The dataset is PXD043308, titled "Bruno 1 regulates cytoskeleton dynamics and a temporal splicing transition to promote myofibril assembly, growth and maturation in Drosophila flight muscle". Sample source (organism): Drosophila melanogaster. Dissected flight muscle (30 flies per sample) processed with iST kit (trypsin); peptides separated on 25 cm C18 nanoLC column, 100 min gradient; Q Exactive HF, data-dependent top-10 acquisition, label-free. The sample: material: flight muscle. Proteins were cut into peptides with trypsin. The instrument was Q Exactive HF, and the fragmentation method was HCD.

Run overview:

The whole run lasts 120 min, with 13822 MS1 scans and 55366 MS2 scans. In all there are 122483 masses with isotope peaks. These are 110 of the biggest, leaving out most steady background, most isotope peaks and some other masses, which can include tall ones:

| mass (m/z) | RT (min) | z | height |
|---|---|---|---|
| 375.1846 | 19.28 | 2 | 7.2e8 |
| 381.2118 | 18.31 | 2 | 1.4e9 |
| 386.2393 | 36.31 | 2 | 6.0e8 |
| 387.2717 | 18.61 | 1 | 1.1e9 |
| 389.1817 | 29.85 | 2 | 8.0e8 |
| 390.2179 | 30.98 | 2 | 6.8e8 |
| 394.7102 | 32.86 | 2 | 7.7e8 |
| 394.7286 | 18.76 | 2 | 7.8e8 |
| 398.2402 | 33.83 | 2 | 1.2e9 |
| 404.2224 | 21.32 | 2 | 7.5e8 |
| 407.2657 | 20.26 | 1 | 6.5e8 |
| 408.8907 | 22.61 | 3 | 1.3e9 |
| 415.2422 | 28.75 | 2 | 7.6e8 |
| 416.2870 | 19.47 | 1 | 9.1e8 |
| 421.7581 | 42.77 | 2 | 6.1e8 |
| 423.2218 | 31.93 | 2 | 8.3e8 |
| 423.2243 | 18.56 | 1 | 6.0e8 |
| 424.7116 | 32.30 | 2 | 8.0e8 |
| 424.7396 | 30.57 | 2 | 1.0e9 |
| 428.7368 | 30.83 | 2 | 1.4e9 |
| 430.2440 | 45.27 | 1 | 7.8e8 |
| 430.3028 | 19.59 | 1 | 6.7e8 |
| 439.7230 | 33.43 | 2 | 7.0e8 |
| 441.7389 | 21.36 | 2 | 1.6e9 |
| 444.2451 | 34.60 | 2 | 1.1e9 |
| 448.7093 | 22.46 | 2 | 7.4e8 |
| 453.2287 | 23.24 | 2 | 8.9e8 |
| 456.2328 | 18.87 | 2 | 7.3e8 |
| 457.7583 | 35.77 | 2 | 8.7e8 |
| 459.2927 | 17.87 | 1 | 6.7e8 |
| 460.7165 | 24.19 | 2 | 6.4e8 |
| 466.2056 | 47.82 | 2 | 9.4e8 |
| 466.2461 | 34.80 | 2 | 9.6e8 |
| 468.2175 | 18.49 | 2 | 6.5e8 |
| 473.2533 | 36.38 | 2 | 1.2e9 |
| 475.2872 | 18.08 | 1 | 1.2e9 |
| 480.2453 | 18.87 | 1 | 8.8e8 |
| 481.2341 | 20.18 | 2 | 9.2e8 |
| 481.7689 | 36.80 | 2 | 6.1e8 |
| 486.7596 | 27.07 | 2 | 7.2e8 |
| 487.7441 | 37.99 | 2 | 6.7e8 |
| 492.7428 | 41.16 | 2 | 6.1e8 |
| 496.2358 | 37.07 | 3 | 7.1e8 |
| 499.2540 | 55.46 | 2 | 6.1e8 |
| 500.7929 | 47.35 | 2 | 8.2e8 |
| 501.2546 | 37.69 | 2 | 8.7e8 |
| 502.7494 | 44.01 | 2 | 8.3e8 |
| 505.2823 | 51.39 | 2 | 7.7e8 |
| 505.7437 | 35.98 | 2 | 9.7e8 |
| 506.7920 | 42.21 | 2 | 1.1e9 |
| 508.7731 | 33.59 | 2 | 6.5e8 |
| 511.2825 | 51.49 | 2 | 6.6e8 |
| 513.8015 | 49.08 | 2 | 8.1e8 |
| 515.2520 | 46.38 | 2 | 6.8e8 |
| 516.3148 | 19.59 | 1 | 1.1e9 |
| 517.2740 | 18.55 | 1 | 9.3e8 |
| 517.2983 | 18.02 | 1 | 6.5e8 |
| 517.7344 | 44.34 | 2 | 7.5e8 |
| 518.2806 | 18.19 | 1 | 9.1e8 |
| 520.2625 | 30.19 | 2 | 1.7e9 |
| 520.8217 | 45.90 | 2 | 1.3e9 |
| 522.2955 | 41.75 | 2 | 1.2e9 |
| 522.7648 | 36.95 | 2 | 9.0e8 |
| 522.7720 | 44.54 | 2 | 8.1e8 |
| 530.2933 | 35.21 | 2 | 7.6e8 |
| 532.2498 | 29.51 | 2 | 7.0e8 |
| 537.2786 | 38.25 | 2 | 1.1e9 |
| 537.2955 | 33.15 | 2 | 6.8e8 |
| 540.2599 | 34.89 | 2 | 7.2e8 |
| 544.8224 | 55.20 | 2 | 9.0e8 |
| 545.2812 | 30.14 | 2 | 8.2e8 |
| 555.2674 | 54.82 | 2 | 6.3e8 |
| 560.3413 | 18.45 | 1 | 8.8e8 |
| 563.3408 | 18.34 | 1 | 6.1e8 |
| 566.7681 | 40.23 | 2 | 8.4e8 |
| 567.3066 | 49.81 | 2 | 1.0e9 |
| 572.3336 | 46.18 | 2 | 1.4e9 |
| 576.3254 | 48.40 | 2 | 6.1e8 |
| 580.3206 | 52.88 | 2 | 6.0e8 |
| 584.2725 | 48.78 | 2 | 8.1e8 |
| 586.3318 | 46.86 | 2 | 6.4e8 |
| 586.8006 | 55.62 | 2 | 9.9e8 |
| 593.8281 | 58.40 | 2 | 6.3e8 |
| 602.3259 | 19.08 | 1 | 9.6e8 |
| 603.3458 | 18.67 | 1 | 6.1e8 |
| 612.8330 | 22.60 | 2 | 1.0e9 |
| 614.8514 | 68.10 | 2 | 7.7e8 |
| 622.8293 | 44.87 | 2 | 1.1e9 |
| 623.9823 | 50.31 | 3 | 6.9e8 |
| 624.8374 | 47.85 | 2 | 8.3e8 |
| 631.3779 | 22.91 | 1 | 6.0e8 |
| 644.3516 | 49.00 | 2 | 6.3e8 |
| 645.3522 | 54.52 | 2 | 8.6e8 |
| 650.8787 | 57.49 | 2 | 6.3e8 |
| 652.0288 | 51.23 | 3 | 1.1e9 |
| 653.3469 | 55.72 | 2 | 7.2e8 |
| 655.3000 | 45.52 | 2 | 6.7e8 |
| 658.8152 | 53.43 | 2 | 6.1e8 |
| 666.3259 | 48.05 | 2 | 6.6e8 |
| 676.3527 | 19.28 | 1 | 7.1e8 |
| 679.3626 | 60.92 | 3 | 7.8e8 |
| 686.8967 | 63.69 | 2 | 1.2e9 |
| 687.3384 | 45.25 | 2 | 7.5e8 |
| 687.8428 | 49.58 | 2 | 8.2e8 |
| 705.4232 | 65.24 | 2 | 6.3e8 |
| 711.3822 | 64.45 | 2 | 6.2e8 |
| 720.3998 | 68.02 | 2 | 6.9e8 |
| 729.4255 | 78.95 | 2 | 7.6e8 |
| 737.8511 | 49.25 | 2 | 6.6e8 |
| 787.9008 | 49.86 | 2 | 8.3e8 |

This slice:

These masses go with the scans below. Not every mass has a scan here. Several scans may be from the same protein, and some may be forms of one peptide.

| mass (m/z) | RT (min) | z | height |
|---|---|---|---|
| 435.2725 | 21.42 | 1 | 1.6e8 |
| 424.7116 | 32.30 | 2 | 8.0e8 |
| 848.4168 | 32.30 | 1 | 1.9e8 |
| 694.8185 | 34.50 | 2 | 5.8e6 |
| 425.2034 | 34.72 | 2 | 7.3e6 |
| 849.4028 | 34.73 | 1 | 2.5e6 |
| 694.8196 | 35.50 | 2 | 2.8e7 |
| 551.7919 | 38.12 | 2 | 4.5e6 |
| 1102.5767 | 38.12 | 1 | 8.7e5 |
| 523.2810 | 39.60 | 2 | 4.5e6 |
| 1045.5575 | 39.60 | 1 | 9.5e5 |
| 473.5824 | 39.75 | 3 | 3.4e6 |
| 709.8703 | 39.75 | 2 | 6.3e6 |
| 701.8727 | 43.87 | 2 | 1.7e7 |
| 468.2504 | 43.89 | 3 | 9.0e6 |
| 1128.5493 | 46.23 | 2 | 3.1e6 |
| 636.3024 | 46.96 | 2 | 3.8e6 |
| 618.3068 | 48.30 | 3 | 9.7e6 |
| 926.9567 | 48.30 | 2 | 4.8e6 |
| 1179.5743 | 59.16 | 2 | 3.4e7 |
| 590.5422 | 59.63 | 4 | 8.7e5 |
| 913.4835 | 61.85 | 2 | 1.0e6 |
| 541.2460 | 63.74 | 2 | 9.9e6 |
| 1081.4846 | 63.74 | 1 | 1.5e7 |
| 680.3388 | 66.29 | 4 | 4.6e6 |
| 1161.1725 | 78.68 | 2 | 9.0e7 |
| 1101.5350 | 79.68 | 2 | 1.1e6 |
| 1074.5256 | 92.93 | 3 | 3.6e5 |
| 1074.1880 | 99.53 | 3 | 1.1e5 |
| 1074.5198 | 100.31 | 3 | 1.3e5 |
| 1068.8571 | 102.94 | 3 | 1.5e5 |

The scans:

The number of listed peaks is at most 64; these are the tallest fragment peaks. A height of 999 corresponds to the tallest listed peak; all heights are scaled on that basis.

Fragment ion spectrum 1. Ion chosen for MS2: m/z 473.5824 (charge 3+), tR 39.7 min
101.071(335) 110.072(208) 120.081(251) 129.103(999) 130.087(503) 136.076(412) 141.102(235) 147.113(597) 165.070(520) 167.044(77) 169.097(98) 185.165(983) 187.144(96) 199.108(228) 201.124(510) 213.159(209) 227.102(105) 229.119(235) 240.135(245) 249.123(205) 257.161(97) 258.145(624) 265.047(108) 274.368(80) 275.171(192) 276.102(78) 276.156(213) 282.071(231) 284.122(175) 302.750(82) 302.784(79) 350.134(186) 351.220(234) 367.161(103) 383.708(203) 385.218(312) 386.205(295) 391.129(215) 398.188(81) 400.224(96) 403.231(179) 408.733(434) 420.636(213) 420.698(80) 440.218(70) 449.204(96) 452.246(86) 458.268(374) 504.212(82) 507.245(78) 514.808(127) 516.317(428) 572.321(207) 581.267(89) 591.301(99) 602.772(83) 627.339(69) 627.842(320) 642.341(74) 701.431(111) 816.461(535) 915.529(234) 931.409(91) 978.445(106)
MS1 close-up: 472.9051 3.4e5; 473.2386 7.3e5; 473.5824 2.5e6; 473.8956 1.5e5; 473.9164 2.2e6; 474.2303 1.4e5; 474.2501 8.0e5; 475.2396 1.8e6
Ranked matches:
  M[+15.9949]QDLVDK[+57.0215]LQQK (prob. 0.90)
Source protein: Myosin heavy chain, muscle (Mhc, P05661)
Ion assignments: y1-H2O at 129.103, y2-NH3 at 258.145, y1 at 147.113, y6 at 816.461, y1-NH3 at 130.087, y6++ at 408.733, y4 at 516.317, y7++ at 458.268, imm. Q at 101.071, y10-NH3++ at 627.842, y3-H2O at 385.218, y3-NH3 at 386.205, y7 at 915.529, y5++ at 351.220, b3 at 391.129, y9++ at 572.321, y2 at 275.171, y3 at 403.231, y8++ at 514.808, y5 at 701.431, y2-H2O at 257.161, y6-NH3++ at 400.224, b4 at 504.212, b2 at 276.102, b4-CH4SO at 440.218

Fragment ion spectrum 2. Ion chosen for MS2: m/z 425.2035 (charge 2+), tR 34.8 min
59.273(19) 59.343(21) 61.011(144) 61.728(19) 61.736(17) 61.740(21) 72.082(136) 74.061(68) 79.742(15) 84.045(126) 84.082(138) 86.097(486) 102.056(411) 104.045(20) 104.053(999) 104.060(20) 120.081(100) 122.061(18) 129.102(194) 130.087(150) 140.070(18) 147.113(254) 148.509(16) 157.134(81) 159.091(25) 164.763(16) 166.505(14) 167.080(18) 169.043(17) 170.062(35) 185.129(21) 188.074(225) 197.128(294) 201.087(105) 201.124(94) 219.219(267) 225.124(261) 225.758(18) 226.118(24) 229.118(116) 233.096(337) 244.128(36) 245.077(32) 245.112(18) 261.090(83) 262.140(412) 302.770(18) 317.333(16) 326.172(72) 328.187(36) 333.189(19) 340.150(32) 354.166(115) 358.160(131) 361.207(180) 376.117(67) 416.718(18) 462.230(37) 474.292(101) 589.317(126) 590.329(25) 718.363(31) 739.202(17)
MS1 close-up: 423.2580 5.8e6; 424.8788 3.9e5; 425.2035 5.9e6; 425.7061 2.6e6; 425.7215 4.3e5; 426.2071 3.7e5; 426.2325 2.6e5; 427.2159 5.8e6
Ranked matches:
  MQ[+0.9840]DLVDK (prob. 0.99)
Source protein: Myosin heavy chain, muscle (Mhc, P05661)
Ion assignments: imm. M at 104.053, imm. L/I at 86.097, y2 at 262.140, a2 at 233.096, y1 at 147.113, y1-H2O at 129.102, y3 at 361.207, y1-NH3 at 130.087, imm. K-NH3 at 84.082, imm. V at 72.082, int(Q[+0.9840]DL) at 358.160, y5 at 589.317, int(DL) at 229.118, y4 at 474.292, int(DL-CO) at 201.124, b2 at 261.090, b3 at 376.117, y2-H2O at 244.128, int(DLV) at 328.187, int(Q[+0.9840]D) at 245.077, y6 at 718.363, y2-NH3 at 245.112

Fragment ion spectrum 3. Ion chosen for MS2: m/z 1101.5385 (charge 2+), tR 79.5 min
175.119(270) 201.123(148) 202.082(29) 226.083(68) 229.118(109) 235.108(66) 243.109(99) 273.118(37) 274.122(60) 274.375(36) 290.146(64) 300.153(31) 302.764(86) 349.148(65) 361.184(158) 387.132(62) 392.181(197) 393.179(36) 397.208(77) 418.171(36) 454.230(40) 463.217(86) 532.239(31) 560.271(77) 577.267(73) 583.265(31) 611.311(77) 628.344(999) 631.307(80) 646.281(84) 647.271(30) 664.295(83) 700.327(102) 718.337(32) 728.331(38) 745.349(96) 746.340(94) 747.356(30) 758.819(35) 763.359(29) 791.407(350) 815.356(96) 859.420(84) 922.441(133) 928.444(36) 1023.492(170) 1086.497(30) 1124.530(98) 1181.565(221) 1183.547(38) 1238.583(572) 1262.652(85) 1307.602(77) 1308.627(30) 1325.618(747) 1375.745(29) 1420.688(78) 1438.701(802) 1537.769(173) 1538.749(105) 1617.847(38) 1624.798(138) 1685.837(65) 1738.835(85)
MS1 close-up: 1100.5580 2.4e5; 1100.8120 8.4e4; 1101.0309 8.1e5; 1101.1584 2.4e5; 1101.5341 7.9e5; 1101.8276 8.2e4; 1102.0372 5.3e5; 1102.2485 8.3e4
Ranked matches: none found

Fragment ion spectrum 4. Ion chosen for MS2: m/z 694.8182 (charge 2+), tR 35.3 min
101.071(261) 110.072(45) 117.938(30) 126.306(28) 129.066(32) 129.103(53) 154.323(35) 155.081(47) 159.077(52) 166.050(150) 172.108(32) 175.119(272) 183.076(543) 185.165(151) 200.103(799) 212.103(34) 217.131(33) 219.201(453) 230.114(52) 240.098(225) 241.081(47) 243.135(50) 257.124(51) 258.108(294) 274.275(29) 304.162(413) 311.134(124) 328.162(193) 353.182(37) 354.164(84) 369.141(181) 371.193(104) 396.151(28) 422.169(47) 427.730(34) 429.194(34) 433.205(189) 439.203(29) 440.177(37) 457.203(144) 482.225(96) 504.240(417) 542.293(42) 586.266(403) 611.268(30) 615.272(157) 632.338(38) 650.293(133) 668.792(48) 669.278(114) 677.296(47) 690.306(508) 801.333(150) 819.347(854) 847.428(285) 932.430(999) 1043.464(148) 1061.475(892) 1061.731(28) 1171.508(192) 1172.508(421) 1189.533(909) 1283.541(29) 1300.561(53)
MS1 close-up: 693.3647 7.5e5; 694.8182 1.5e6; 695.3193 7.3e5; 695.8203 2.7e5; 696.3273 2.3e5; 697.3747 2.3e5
Ranked matches:
  AQQELEE[+57.0215]AEER (prob. 0.70)
Source protein: Myosin heavy chain, muscle (Mhc, P05661), if the peptide is right
Ion assignments: y7 at 932.430, y9 at 1189.533, y8 at 1061.475, y6 at 819.347, b2 at 200.103, b2-NH3 at 183.076, y5 at 690.306, y9-NH3 at 1172.508, y4 at 504.240, y2 at 304.162, y9-H2O++ at 586.266, int(QE) at 258.108, y1 at 175.119, imm. Q at 101.071, int(QE-H2O) at 240.098, b3 at 328.162, y3 at 433.205, y6-H2O at 801.333, y8-H2O at 1043.464, b4 at 457.203, y10-H2O++ at 650.293, b3-NH3 at 311.134, int(QEL) at 371.193, y10-NH3 at 1300.561, int(QE-CO) at 230.114, int(QQ) at 257.124, int(EL) at 243.135, b4-NH3 at 440.177, int(QEL-H2O) at 353.182, a2 at 172.108

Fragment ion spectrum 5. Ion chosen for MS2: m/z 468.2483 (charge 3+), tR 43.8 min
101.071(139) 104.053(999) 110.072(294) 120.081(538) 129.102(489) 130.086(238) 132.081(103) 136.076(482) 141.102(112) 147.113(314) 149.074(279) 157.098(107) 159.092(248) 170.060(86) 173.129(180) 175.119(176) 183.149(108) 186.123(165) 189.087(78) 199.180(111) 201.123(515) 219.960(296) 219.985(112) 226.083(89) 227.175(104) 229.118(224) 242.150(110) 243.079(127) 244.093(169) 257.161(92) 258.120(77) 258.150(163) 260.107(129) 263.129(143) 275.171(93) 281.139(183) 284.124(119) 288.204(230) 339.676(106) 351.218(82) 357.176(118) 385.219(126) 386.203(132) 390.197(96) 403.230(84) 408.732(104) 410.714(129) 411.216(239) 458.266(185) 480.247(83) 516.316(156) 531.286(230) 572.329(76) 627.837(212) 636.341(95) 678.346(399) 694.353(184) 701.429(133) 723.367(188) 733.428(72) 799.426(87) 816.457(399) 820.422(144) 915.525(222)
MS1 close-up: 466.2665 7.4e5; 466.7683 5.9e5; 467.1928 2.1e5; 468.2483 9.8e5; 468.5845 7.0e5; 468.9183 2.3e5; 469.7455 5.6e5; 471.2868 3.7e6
Against scan 1, this peptide measures about 16.00 Da lighter. Recurring here: that scan's y3, y4, y5, y5++, y6, y6++, y7 and y7++. Shifted by that mass: that scan's b2 to 260.107.
Ranked matches:
  MQDLVDK[+57.0215]LQQK (prob. 0.90)
Source protein: Myosin heavy chain, muscle (Mhc, P05661)
Ion assignments: imm. M at 104.053, y1-H2O at 129.102, y6 at 816.457, y1 at 147.113, y1-NH3 at 130.086, y7 at 915.525, y10-NH3++ at 627.837, y7++ at 458.266, y4 at 516.316, imm. Q at 101.071, y5 at 701.429, y3-NH3 at 386.203, b2 at 260.107, b2-NH3 at 243.079, y3-H2O at 385.219, int(QDL) at 357.176, y6++ at 408.732, y2 at 275.171, y2-H2O at 257.161, y6-NH3 at 799.426, y3 at 403.230, y5++ at 351.218

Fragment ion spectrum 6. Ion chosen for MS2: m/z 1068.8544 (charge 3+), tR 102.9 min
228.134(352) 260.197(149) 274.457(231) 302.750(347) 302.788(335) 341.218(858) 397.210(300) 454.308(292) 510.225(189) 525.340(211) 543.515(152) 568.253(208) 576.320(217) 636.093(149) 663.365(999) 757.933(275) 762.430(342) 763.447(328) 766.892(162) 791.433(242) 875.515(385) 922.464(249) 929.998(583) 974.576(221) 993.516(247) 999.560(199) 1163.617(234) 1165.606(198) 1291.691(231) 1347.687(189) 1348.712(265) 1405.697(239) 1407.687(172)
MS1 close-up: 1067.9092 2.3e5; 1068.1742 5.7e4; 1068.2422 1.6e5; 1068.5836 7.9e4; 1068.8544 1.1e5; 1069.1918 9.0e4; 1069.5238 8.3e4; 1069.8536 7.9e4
Ranked matches:
  YNLNYVAMDGNIGC[+57.0215]LVNGAGLAMATMDIIK via the M+2 peak (prob. 0.45)
Source protein: Succinate--CoA ligase [GDP-forming] subunit beta, mitochondrial (ScsbetaG, Q9V470), if the peptide is right
Ion assignments: y8 at 922.464, y9 at 993.516, y7 at 791.433, y14 at 1405.697, y11 at 1163.617, y13 at 1291.691, y2 at 260.197

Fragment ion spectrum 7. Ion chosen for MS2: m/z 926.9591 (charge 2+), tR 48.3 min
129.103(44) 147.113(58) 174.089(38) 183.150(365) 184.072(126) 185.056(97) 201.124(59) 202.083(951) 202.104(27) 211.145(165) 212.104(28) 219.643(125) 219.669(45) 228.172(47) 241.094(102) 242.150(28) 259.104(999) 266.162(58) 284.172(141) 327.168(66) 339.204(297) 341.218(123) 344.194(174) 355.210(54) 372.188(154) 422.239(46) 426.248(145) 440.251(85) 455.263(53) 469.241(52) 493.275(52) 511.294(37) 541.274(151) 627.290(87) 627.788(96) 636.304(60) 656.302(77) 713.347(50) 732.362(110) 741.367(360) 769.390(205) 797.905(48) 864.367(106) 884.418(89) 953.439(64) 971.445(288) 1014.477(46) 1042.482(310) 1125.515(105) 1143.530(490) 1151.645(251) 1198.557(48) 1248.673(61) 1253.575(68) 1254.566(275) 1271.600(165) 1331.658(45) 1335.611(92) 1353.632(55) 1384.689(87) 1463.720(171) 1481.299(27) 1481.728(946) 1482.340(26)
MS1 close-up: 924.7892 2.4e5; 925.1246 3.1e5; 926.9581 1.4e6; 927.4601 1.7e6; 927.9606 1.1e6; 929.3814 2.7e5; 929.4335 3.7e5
Ranked matches:
  NSGLPIQTASDLDDAAHK (prob. 0.99)
Source protein: Succinate--CoA ligase [GDP-forming] subunit beta, mitochondrial (ScsbetaG, Q9V470)
Ion assignments: b3 at 259.104, b2 at 202.083, y14 at 1481.728, y11 at 1143.530, int(LP-CO) at 183.150, y14++ at 741.367, y10 at 1042.482, int(PIQ) at 339.204, y9 at 971.445, y12-NH3 at 1254.566, y7 at 769.390, a4 at 344.194, y14-H2O at 1463.720, y12 at 1271.600, int(LP) at 211.145, b4 at 372.188, y5 at 541.274, y4 at 426.248, y2 at 284.172, b2-H2O at 184.072, y14-H2O++ at 732.362, y11-H2O at 1125.515, b3-H2O at 241.094, b2-NH3 at 185.056, y12-NH3++ at 627.788, y8 at 884.418, y12-H2O++ at 627.290, int(PIQT) at 440.251, y6 at 656.302, y12-H2O at 1253.575, y9-H2O at 953.439, y12++ at 636.304, y2-H2O at 266.162, y1 at 147.113, y3 at 355.210, b5 at 469.241, y15++ at 797.905, y1-H2O at 129.103, a2 at 174.089, int(IQ) at 242.150

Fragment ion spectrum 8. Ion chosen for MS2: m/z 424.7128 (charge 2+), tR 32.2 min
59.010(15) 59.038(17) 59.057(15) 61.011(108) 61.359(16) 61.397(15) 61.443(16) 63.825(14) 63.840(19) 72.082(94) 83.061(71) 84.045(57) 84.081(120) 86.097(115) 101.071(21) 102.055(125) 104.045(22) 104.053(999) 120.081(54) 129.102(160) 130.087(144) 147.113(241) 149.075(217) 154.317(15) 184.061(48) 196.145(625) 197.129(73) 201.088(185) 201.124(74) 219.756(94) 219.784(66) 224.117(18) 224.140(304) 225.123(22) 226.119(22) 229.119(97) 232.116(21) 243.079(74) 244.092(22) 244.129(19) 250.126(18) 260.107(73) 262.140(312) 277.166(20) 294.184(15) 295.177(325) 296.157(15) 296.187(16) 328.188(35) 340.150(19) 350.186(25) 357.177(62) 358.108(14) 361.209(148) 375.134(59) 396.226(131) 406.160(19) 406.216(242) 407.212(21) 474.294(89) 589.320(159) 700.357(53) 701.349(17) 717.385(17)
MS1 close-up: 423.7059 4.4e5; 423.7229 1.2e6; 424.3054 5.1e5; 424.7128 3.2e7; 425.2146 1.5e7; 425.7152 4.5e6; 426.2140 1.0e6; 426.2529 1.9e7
Compared with scan 2, this peptide measures about 0.98 Da lighter. The peaks in common include scan 2's y1, y2, y3, y4 and y5. Shifted by that mass: that scan's b2 to 260.107, b3 to 375.134, y6 to 717.385.
Ranked matches:
  MQDLVDK (prob. 0.99)
Source protein: Myosin heavy chain, muscle (Mhc, P05661)
Ion assignments: imm. M at 104.053, y2 at 262.140, y1 at 147.113, y1-H2O at 129.102, y5 at 589.320, y3 at 361.209, y1-NH3 at 130.087, imm. K-NH3 at 84.081, imm. L/I at 86.097, int(DL) at 229.119, imm. V at 72.082, y4 at 474.294, int(DL-CO) at 201.124, b2-NH3 at 243.079, b2 at 260.107, int(QDL) at 357.177, b3 at 375.134, imm. Q-NH3 at 84.045, y6-NH3 at 700.357, int(DLV) at 328.188, y6-H2O++ at 350.186, int(QD) at 244.092, imm. Q at 101.071, y2-H2O at 244.129, y6 at 717.385, b3-NH3 at 358.108

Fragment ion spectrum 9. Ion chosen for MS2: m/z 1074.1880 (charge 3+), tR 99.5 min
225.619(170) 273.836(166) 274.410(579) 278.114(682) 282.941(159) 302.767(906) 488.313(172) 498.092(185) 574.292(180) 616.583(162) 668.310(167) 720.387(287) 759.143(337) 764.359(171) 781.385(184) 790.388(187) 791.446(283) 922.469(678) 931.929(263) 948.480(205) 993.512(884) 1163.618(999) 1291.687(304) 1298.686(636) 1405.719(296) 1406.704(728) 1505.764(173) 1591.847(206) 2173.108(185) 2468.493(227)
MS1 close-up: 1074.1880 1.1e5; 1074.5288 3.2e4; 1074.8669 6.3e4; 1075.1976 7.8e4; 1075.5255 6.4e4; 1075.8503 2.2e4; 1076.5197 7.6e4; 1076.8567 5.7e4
Ranked matches:
  YNLNYVAM[+15.9949]DGNIGC[+57.0215]LVN[+0.9840]GAGLAMATMDIIK via the M+1 peak (prob. 0.40)
  YNLNYIALDGTIGC[+57.0215]M[+15.9949]VNGAGLAMATMDIIK via the M+1 peak (prob. 0.40)
  YNLNYVAM[+15.9949]DGNIGC[+57.0215]LVNGAGLAMATMDIIK via the M+2 peak (prob. 0.10)
Source protein: Succinate--CoA ligase [GDP-forming] subunit beta, mitochondrial (ScsbetaG, Q9V470), if the peptide is right
Ion assignments (top candidate): y11 at 1163.618, y9 at 993.512, y14 at 1406.704, b2 at 278.114, y8 at 922.469, y13 at 1291.687, y6 at 720.387, y7 at 791.446, y15 at 1505.764, y4 at 488.313, b5 at 668.310

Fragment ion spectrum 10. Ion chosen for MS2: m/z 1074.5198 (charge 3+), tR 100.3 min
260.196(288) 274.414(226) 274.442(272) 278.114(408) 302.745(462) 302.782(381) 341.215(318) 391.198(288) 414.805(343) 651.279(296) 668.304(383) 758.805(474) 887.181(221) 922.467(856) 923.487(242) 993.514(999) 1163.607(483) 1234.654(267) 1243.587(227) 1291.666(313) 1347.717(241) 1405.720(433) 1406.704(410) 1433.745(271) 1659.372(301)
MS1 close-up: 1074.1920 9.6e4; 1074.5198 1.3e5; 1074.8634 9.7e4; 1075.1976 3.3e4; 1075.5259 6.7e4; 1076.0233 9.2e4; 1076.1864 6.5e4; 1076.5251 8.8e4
Ranked matches:
  YNLNYVAM[+15.9949]DGNIGC[+57.0215]LVNGAGLAMATMDIIK via the M+3 peak (prob. 0.70)
  YNLNYVAM[+15.9949]DGNIGC[+57.0215]LVN[+0.9840]GAGLAMATMDIIK via the M+2 peak (prob. 0.15)
  YNLNYVAM[+15.9949]DGN[+0.9840]IGC[+57.0215]LVNGAGLAMATMDIIK via the M+2 peak (prob. 0.05)
Deamidation and a 13C precursor both add about 1 Da.
Source protein: Succinate--CoA ligase [GDP-forming] subunit beta, mitochondrial (ScsbetaG, Q9V470)
Ion assignments (top candidate): y9 at 993.514, y8 at 922.467, y11 at 1163.607, y14 at 1405.720, b2 at 278.114, b5 at 668.304, y13 at 1291.666, b5-NH3 at 651.279, y2 at 260.196, b3 at 391.198, y12 at 1234.654

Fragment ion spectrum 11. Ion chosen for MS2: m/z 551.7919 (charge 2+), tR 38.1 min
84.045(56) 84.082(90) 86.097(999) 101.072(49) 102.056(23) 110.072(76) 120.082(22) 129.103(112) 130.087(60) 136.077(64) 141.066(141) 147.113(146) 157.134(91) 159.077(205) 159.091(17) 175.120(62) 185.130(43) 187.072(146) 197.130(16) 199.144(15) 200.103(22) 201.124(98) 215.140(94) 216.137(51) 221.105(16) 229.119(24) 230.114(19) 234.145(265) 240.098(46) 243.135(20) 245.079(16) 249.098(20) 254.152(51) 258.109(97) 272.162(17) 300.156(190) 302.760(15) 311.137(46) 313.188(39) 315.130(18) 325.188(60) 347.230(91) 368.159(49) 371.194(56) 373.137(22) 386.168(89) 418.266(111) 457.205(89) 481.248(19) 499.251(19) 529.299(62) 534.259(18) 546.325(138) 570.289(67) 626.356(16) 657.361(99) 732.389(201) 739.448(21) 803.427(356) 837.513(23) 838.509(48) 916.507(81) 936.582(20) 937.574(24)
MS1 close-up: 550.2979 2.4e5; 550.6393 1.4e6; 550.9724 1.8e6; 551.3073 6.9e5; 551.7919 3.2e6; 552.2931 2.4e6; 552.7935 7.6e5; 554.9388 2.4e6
Ranked matches:
  ADLAE[+57.0215]QAISK (prob. 0.90)
Source protein: Myosin heavy chain, muscle (Mhc, P05661)
Ion assignments: imm. L/I at 86.097, y7 at 803.427, y2 at 234.145, a2 at 159.077, y6 at 732.389, b3 at 300.156, y1 at 147.113, b2 at 187.072, y5 at 546.325, y1-H2O at 129.103, y4 at 418.266, int(IS) at 201.124, int(AE[+57.0215]) at 258.109, y3 at 347.230, int(LA-CO) at 157.134, imm. K-NH3 at 84.082, int(AE[+57.0215]Q) at 386.168, int(AE[+57.0215]QA) at 457.205, y8 at 916.507, y5-NH3 at 529.299, y1-NH3 at 130.087, b4 at 371.194, imm. Q-NH3 at 84.045, y2-H2O at 216.137, int(AE[+57.0215]Q-H2O) at 368.159, imm. Q at 101.072, int(AE[+57.0215]-H2O) at 240.098, int(LA) at 185.130, int(QAI) at 313.188, int(DL) at 229.119, int(QA) at 200.103, int(AE[+57.0215]-CO) at 230.114, int(LAE[+57.0215]Q) at 499.251, int(E[+57.0215]Q) at 315.130, a3 at 272.162

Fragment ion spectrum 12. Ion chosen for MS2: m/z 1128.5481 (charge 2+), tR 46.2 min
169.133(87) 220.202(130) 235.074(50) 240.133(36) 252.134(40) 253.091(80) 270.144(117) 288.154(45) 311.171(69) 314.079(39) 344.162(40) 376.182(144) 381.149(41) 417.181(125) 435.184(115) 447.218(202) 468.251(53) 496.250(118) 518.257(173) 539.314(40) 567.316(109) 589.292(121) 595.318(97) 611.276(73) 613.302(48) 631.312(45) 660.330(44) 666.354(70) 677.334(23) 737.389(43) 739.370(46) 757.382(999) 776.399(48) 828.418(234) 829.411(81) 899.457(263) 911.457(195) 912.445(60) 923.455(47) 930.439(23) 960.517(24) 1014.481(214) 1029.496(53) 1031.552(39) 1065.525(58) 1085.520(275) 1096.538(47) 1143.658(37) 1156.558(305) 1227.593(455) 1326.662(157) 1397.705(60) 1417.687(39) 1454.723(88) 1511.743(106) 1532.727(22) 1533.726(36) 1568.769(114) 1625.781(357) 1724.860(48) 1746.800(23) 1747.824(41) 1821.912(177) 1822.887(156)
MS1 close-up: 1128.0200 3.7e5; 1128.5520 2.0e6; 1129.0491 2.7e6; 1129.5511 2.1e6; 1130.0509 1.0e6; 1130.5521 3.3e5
Ranked matches:
  LSSM[+15.9949]PVGGGGAVAAADAAPAAAAGGDK (prob. 0.99)
Source protein: Large ribosomal subunit protein P2 (RpLP2, P05389)
Ion assignments: y9 at 757.382, y15 at 1227.593, y21 at 1625.781, y14 at 1156.558, y13 at 1085.520, y11 at 899.457, y10 at 828.418, y12 at 1014.481, y5 at 447.218, y23++ at 911.457, y23 at 1821.912, y6 at 518.257, y16 at 1326.662, y4 at 376.182, b4-H2O at 417.181, y7 at 589.292, b3-H2O at 270.144, b4 at 435.184, y20 at 1568.769, b6-CH4SO at 567.316, y19 at 1511.743, y18 at 1454.723, int(PVGG) at 311.171, y17 at 1397.705, b12 at 1029.496, int(SM[+15.9949]) at 235.074, y22 at 1724.860, b6-H2O at 613.302, y9-H2O at 739.370, b3 at 288.154, b6 at 631.312, y8 at 660.330, int(M[+15.9949]PV) at 344.162, int(AAP) at 240.133, b11 at 930.439
Further peaks fit a co-eluting peptide: DHQQDVDEEQAAIVNQPYR, charge 2, m/z 1128.02; its peaks: b2 at 253.091, b3 at 381.149, y5 at 677.334, y6 at 776.399, y13 at 1532.727

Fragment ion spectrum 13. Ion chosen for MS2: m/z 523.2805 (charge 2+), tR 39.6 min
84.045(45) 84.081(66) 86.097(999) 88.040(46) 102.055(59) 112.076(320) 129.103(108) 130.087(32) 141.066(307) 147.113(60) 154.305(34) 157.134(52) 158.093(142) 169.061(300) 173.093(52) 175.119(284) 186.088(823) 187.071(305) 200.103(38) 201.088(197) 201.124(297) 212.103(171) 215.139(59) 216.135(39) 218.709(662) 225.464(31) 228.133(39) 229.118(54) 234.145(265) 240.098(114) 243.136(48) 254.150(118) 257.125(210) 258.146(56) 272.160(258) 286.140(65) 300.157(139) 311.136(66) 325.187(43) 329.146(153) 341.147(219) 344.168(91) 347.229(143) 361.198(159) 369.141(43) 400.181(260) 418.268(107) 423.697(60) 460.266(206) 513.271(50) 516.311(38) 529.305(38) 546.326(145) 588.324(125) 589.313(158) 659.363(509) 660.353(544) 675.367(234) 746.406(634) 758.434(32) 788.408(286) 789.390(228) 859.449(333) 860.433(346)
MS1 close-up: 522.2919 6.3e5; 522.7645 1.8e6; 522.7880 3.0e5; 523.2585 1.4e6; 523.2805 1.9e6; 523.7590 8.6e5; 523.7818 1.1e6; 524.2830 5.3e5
Compared with scan 11, this peptide measures about 57.02 Da lighter. Shared peaks include scan 11's b2, b3, y1, y2, y3, y4 and y5. Moved by the same mass: scan 11's y6 to 675.367, y7 to 746.406.
Ranked matches:
  ADLAEQAISK (prob. 0.99)
Source protein: Myosin heavy chain, muscle (Mhc, P05661)
Ion assignments: imm. L/I at 86.097, y7 at 746.406, b2 at 187.071, b2-H2O at 169.061, y2 at 234.145, int(AEQA) at 400.181, a3 at 272.160, y6 at 675.367, int(AEQ) at 329.146, y5 at 546.326, y3 at 347.229, b3 at 300.157, y1-H2O at 129.103, y4 at 418.268, int(AEQ-H2O) at 311.136, imm. K-NH3 at 84.081, y1 at 147.113, imm. E at 102.055, imm. D at 88.040, imm. E-H2O at 84.045, y2-H2O at 216.135, y1-NH3 at 130.087
Further peaks fit a co-eluting peptide: ANAEAQVWR, charge 2, m/z 522.76; its peaks: y1 at 175.119, b2 at 186.088, b3 at 257.125, y2 at 361.198, y3 at 460.266, y4 at 588.324, y5 at 659.363, y6 at 788.408

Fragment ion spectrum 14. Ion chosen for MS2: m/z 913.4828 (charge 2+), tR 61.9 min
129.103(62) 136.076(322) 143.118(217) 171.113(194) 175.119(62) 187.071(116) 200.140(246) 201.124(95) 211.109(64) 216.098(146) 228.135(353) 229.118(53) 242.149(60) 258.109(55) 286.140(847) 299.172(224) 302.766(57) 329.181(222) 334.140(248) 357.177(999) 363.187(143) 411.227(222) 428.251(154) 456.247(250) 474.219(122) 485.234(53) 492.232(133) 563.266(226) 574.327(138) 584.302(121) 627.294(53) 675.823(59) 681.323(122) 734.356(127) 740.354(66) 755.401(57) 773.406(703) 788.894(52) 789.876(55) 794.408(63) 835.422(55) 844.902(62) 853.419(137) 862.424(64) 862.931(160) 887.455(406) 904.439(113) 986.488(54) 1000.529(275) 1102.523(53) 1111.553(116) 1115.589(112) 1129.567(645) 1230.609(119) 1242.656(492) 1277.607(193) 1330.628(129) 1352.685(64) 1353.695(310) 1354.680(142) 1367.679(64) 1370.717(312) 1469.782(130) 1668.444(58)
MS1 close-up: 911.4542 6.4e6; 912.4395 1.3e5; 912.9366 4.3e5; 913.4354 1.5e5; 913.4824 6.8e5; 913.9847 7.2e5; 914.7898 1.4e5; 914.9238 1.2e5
Ranked matches:
  AVDAVQIEINPLAETDK (prob. 0.99)
Source protein: Succinate--CoA ligase [GDP-forming] subunit beta, mitochondrial (ScsbetaG, Q9V470)
Ion assignments: b4 at 357.177, b3 at 286.140, y7 at 773.406, y10 at 1129.567, y11 at 1242.656, int(VQ) at 228.135, y12 at 1370.717, y12-NH3 at 1353.695, y9 at 1000.529, b5 at 456.247, int(VQ-CO) at 200.140, y5 at 563.266, int(AVQ) at 299.172, int(PLAE) at 411.227, a4 at 329.181, a2 at 143.118, b2 at 171.113, a5 at 428.251, y3 at 363.187, y4 at 492.232, y13 at 1469.782, y4-H2O at 474.219, b6 at 584.302, y10-H2O at 1111.553, int(DA) at 187.071, y1-H2O at 129.103, int(QI) at 242.149, int(PLAETD) at 627.294

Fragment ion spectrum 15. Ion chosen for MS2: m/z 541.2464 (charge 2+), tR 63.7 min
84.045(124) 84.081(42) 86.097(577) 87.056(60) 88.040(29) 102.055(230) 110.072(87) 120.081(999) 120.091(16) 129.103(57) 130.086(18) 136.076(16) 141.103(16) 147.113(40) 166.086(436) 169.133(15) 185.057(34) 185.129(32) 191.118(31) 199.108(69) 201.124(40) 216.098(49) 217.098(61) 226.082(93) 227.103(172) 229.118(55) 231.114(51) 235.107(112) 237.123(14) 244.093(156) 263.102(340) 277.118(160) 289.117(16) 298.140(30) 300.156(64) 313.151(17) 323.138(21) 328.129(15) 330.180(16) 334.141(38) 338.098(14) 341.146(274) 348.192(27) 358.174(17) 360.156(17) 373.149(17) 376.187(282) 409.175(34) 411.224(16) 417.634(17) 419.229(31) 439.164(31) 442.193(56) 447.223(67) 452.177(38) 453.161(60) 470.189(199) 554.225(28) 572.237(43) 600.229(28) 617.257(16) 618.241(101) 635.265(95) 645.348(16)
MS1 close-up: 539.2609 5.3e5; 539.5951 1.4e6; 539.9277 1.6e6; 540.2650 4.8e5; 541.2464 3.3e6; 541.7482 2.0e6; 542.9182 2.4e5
Ranked matches:
  FDLAPENEF (prob. 0.98)
Source protein: Myosin heavy chain, muscle (Mhc, P05661)
Ion assignments: imm. F at 120.081, imm. L/I at 86.097, y1 at 166.086, b2 at 263.102, b3 at 376.187, int(PEN) at 341.146, imm. E at 102.055, int(PENE) at 470.189, int(PE) at 227.103, y2-H2O at 277.118, int(EN) at 244.093, imm. E-H2O at 84.045, a2 at 235.107, y5-NH3 at 618.241, y5 at 635.265, int(EN-H2O) at 226.082, int(PE-CO) at 199.108, b4 at 447.223, int(DLA) at 300.156, imm. N at 87.056, int(DL) at 229.118, int(EN-CO) at 216.098, int(DL-CO) at 201.124, y3 at 409.175, int(LA) at 185.129, a4 at 419.229, int(APE) at 298.140, imm. D at 88.040, a3 at 348.192, b3-H2O at 358.174, int(LAPE) at 411.224, y5-H2O at 617.257

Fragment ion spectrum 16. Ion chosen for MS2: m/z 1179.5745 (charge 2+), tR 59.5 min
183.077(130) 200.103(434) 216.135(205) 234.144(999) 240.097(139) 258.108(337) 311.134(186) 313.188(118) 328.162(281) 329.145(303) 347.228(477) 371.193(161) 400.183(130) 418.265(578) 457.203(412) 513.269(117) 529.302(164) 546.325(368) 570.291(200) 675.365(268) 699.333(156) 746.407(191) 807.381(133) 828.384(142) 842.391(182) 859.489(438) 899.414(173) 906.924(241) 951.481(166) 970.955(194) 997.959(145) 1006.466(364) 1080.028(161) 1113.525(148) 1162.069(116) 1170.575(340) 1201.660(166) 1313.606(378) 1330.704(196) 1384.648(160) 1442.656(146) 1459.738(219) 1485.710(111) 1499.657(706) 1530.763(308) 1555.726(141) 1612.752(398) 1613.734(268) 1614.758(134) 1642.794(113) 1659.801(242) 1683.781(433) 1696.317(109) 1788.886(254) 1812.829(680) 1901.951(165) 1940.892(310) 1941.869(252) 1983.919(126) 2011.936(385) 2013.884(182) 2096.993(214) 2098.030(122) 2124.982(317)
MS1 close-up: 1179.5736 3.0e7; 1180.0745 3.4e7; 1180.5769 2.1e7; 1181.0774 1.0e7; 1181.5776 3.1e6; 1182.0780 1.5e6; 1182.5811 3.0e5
Compared with scan 11, the neutral mass is about 1255.57 Da heavier. The peaks in common include that scan's y2, y3, y4 and y5.
Ranked matches:
  AQQELEEAEERADLAEQAISK (prob. 0.99)
Source protein: Myosin heavy chain, muscle (Mhc, P05661)
Ion assignments: y2 at 234.144, b13 at 1499.657, b16 at 1812.829, y4 at 418.265, y3 at 347.228, y8 at 859.489, b2 at 200.103, b15 at 1683.781, b4 at 457.203, b14 at 1612.752, b18 at 2011.936, b11 at 1313.606, y5 at 546.325, b18++ at 1006.466, prec-H2O++ at 1170.575, int(QE) at 258.108, b19 at 2124.982, b17 at 1940.892, y14 at 1530.763, int(AEQ) at 329.145, b3 at 328.162, y6 at 675.365, y16 at 1788.886, y15 at 1659.801, b16++ at 906.924, y13 at 1459.738, y2-H2O at 216.135, b5 at 570.291, y12 at 1330.704, b17++ at 970.955, y7 at 746.407, b3-NH3 at 311.134, b15++ at 842.391, b8 at 899.414, y11 at 1201.660, y17++ at 951.481, y17 at 1901.951, y5-NH3 at 529.302, int(QEL) at 371.193, y19++ at 1080.028, b12 at 1384.648, b6 at 699.333, b18-NH3++ at 997.959, b7 at 828.384, int(QE-H2O) at 240.097, int(AEQA) at 400.183, b2-NH3 at 183.077, a18 at 1983.919, int(QAI) at 313.188, y15-NH3 at 1642.794

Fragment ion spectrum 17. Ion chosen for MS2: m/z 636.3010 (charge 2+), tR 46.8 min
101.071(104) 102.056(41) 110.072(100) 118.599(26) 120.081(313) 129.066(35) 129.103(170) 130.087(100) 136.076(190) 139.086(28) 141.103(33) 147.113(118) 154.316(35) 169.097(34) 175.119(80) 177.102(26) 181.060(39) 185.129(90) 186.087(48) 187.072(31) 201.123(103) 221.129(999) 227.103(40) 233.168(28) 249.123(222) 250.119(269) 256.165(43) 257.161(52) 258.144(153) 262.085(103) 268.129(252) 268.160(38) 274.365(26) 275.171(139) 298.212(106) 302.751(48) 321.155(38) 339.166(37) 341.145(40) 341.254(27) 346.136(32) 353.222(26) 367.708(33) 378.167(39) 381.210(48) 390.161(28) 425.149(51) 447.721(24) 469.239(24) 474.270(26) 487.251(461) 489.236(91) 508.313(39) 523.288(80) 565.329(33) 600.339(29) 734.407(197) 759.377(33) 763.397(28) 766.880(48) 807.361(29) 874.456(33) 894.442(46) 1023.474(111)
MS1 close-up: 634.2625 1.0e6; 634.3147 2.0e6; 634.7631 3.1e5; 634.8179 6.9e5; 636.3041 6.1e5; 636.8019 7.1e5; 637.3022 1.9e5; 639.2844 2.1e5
Ranked matches:
  TFEC[+57.0215]PEYVVK (prob. 0.99)
Source protein: Succinate--CoA ligase [GDP-forming] subunit beta, mitochondrial (ScsbetaG, Q9V470)
Ion assignments: a2 at 221.129, imm. F at 120.081, b2 at 249.123, y6 at 734.407, imm. Y at 136.076, y1-H2O at 129.103, y1 at 147.113, y8 at 1023.474, y1-NH3 at 130.087, int(PEYV) at 489.236, y7 at 894.442, imm. E at 102.056, int(PE) at 227.103, b3 at 378.167, y4 at 508.313, y6++ at 367.708, y7++ at 447.721

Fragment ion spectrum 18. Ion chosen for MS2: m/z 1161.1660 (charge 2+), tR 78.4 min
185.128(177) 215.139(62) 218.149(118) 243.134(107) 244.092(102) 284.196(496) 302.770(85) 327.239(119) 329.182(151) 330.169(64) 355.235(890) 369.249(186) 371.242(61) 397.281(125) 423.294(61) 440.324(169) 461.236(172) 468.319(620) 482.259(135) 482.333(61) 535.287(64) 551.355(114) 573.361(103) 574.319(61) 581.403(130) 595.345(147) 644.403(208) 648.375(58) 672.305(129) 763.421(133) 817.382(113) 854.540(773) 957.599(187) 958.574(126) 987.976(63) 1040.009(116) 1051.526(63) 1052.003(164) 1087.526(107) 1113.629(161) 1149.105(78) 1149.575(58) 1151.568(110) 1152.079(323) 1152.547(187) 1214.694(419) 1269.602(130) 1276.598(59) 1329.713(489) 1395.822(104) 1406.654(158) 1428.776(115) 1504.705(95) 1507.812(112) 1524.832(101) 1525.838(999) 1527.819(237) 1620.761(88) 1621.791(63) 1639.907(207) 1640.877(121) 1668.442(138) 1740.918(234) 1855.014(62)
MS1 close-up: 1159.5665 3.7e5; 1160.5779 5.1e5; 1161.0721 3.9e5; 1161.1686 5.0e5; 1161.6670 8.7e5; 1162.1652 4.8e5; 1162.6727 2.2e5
Ranked matches: no peptide assigned
Several fragments fit a peptide of similar m/z: ALVAIITNPVNTC[+57.0215]VPIAAEILK, charge 2, m/z 1160.67; its peaks: b2 at 185.128, b3 at 284.196, b4 at 355.235, b5 at 468.319, y5 at 573.361, b6 at 581.403, y8 at 854.540, y10 at 1113.629

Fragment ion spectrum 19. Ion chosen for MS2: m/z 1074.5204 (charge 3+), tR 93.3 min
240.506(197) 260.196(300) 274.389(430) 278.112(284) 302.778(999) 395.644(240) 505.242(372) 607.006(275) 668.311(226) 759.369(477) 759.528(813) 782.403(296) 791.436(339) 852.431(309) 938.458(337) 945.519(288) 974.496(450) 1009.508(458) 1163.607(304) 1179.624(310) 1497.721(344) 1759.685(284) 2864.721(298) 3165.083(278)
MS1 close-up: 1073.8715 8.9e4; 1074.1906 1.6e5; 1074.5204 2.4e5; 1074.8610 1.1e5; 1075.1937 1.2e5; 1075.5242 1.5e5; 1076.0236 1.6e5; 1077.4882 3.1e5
Ranked matches:
  YNLNYVAMDGNIGC[+57.0215]LVNGAGLAM[+15.9949]ATMDIIK via the M+3 peak (prob. 0.70)
  YNLNYVAMDGNIGC[+57.0215]LVN[+0.9840]GAGLAM[+15.9949]ATMDIIK via the M+2 peak (prob. 0.15)
Deamidation and a 13C precursor both add about 1 Da.
Source protein: Succinate--CoA ligase [GDP-forming] subunit beta, mitochondrial (ScsbetaG, Q9V470)
Ion assignments (top candidate): y9 at 1009.508, b4 at 505.242, y7 at 791.436, y8 at 938.458, y11 at 1179.624, y2 at 260.196, b2 at 278.112, b5 at 668.311

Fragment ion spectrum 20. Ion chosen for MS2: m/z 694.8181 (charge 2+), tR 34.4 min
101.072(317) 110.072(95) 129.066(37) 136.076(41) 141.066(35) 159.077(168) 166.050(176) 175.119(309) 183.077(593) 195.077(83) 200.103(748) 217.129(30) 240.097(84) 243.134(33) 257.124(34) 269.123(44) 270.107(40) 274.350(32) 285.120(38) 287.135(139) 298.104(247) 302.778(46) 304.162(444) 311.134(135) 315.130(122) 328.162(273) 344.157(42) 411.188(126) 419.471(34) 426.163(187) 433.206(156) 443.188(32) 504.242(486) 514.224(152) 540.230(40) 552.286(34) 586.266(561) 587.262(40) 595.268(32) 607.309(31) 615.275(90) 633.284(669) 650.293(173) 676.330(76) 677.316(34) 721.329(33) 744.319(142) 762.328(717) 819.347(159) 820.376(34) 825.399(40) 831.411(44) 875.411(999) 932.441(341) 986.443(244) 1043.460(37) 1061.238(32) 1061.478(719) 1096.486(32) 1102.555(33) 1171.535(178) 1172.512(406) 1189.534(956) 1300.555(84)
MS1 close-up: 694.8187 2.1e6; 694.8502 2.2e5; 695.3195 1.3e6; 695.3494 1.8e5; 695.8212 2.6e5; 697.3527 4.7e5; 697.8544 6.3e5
Relative to scan 16, this peptide measures about 969.51 Da lighter. Recurring here: scan 16's b2 and b3. Shifted by that mass, divided by the ion's charge: scan 16's y19++ to 595.268 (y9++ here).
Ranked matches:
  AQQE[+57.0215]LEEAEER (prob. 0.75)
Source protein: Myosin heavy chain, muscle (Mhc, P05661), if the peptide is right
Ion assignments: y7 at 875.411, y9 at 1189.534, b2 at 200.103, y8 at 1061.478, y6 at 762.328, y5 at 633.284, b2-NH3 at 183.077, y9-H2O++ at 586.266, y4 at 504.242, y2 at 304.162, y9-NH3 at 1172.512, imm. Q at 101.072, y1 at 175.119, b3 at 328.162, y10-H2O++ at 650.293, y3 at 433.206, b4 at 514.224, y6-H2O at 744.319, y2-NH3 at 287.135, b3-NH3 at 311.134, int(QE[+57.0215]) at 315.130, y5-H2O at 615.275, y10-NH3 at 1300.555, y8-H2O at 1043.460, int(QQ) at 257.124, int(LE) at 243.134, int(QQE[+57.0215]) at 443.188, y9++ at 595.268

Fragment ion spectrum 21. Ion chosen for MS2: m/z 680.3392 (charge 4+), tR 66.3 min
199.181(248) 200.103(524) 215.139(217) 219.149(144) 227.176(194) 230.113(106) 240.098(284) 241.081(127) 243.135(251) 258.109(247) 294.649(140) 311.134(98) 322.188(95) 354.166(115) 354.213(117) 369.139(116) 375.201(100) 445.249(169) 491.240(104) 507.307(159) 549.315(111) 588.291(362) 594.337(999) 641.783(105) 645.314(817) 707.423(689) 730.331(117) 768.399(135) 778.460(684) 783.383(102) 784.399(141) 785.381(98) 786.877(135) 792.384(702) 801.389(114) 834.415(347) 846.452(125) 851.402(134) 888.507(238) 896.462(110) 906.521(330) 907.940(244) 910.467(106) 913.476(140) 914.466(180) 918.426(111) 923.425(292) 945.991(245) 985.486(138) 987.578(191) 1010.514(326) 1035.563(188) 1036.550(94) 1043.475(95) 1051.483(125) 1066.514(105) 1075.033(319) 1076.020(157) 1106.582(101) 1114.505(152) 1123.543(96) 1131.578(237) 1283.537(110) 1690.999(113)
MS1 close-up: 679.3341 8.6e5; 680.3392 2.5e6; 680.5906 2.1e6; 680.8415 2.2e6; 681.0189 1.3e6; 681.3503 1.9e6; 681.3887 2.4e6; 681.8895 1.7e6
Relative to scan 16, this peptide measures about 360.19 Da heavier. Shared peaks include that scan's b2. Shifted by that mass: scan 16's y2 to 594.337 (y4 here), y3 to 707.423 (y5 here), y4 to 778.460 (y6 here), y5 to 906.521 (y7 here), y6 to 1035.563 (y8 here).
Ranked matches:
  AQQELEEAEERADLAEQAISK[+57.0215]FR (prob. 0.90)
Source protein: Myosin heavy chain, muscle (Mhc, P05661)
Ion assignments: y4 at 594.337, y5 at 707.423, y6 at 778.460, b2 at 200.103, y7 at 906.521, y17++ at 1010.514, y18++ at 1075.033, int(QE-H2O) at 240.098, int(EL) at 243.135, int(QE) at 258.109, y16++ at 945.991, y7-H2O at 888.507, y19++ at 1131.578, int(EL-CO) at 215.139, y8 at 1035.563, y7-NH3++ at 445.249, y3 at 507.307, y5++ at 354.213, y15++ at 910.467, int(QE-CO) at 230.113, y18-NH3++ at 1066.514, b3-NH3 at 311.134, y2 at 322.188

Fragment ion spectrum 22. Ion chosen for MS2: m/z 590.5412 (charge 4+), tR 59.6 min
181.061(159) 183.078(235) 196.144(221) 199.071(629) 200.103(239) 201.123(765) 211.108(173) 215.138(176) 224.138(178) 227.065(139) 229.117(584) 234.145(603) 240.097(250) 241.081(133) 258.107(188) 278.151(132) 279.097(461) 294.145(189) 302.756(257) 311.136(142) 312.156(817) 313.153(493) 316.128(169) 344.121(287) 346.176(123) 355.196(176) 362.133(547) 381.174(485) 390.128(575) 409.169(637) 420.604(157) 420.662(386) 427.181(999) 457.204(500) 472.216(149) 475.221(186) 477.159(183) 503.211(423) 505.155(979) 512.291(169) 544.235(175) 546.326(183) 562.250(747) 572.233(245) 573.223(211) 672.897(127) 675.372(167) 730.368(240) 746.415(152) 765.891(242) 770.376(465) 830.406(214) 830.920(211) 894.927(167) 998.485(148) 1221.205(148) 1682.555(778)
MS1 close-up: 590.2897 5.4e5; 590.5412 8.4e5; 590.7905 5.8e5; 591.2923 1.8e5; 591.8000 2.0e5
Ranked matches:
  AQQELEEAEERADLAEQAISK via the M+1 peak (prob. 0.99)
Source protein: Myosin heavy chain, muscle (Mhc, P05661)
Ion assignments: y4-NH3++ at 201.123, y2 at 234.145, b4 at 457.204, y14++ at 765.891, y13++ at 730.368, b2 at 200.103, b2-NH3 at 183.078, y15++ at 830.406, y5 at 546.326, y6 at 675.372, y16++ at 894.927, y7 at 746.415, int(ERAD) at 472.216, b3-NH3 at 311.136

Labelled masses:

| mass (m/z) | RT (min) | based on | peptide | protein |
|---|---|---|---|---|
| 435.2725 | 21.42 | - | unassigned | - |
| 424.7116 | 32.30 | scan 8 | MQDLVDK | Mhc |
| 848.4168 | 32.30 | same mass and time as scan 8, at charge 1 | MQDLVDK | Mhc |
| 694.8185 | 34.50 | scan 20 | AQQE[+57.0215]LEEAEER (uncertain) | Mhc, if the peptide is right |
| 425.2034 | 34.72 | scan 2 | MQ[+0.9840]DLVDK | Mhc |
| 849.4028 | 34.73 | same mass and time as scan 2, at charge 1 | MQ[+0.9840]DLVDK | Mhc |
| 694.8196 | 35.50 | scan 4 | AQQELEE[+57.0215]AEER (uncertain) | Mhc, if the peptide is right |
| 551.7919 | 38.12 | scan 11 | ADLAE[+57.0215]QAISK | Mhc |
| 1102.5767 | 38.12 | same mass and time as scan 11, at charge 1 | ADLAE[+57.0215]QAISK | Mhc |
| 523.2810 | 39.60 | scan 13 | ADLAEQAISK | Mhc |
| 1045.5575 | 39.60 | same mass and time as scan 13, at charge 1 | ADLAEQAISK | Mhc |
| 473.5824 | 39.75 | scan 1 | M[+15.9949]QDLVDK[+57.0215]LQQK | Mhc |
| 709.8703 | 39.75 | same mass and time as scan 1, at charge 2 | M[+15.9949]QDLVDK[+57.0215]LQQK | Mhc |
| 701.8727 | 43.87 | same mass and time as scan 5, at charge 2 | MQDLVDK[+57.0215]LQQK | Mhc |
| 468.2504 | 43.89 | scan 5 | MQDLVDK[+57.0215]LQQK | Mhc |
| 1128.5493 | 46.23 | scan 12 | LSSM[+15.9949]PVGGGGAVAAADAAPAAAAGGDK | RpLP2 |
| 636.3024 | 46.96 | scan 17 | TFEC[+57.0215]PEYVVK | ScsbetaG |
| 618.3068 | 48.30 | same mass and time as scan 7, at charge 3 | NSGLPIQTASDLDDAAHK | ScsbetaG |
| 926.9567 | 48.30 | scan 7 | NSGLPIQTASDLDDAAHK | ScsbetaG |
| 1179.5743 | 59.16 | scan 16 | AQQELEEAEERADLAEQAISK | Mhc |
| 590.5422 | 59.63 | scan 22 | AQQELEEAEERADLAEQAISK via the M+1 peak | Mhc |
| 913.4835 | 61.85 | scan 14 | AVDAVQIEINPLAETDK | ScsbetaG |
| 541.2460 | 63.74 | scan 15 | FDLAPENEF | Mhc |
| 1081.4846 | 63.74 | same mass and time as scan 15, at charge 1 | FDLAPENEF | Mhc |
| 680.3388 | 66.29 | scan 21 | AQQELEEAEERADLAEQAISK[+57.0215]FR | Mhc |
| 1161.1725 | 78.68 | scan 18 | unassigned | - |
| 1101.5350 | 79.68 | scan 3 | unassigned | - |
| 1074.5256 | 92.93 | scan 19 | YNLNYVAMDGNIGC[+57.0215]LVNGAGLAM[+15.9949]ATMDIIK via the M+3 peak (uncertain) | ScsbetaG |
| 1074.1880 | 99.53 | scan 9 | YNLNYVAM[+15.9949]DGNIGC[+57.0215]LVN[+0.9840]GAGLAMATMDIIK via the M+1 peak (only a guess) | ScsbetaG, if the peptide is right |
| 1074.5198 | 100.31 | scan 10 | YNLNYVAM[+15.9949]DGNIGC[+57.0215]LVNGAGLAMATMDIIK via the M+3 peak (uncertain) | ScsbetaG |
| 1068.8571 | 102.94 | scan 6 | YNLNYVAMDGNIGC[+57.0215]LVNGAGLAMATMDIIK via the M+2 peak (only a guess) | ScsbetaG, if the peptide is right |

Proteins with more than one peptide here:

- Scans 1, 2, 5, 8, 11, 13, 15, 16, 21 and 22: 6 peptides of Myosin heavy chain, muscle (Mhc, P05661). These scans cover residues 1863-1873, 1898-1920 and 1954-1962 of its 1962 residues. Scans 4 and 20 may belong here too.
- Scans 7, 10, 14, 17 and 19: 4 peptides of Succinate--CoA ligase [GDP-forming] subunit beta, mitochondrial (ScsbetaG, Q9V470). These scans cover residues 59-68, 219-235, 278-307 and 393-410 of its 416 residues. Scans 6 and 9 may belong here too.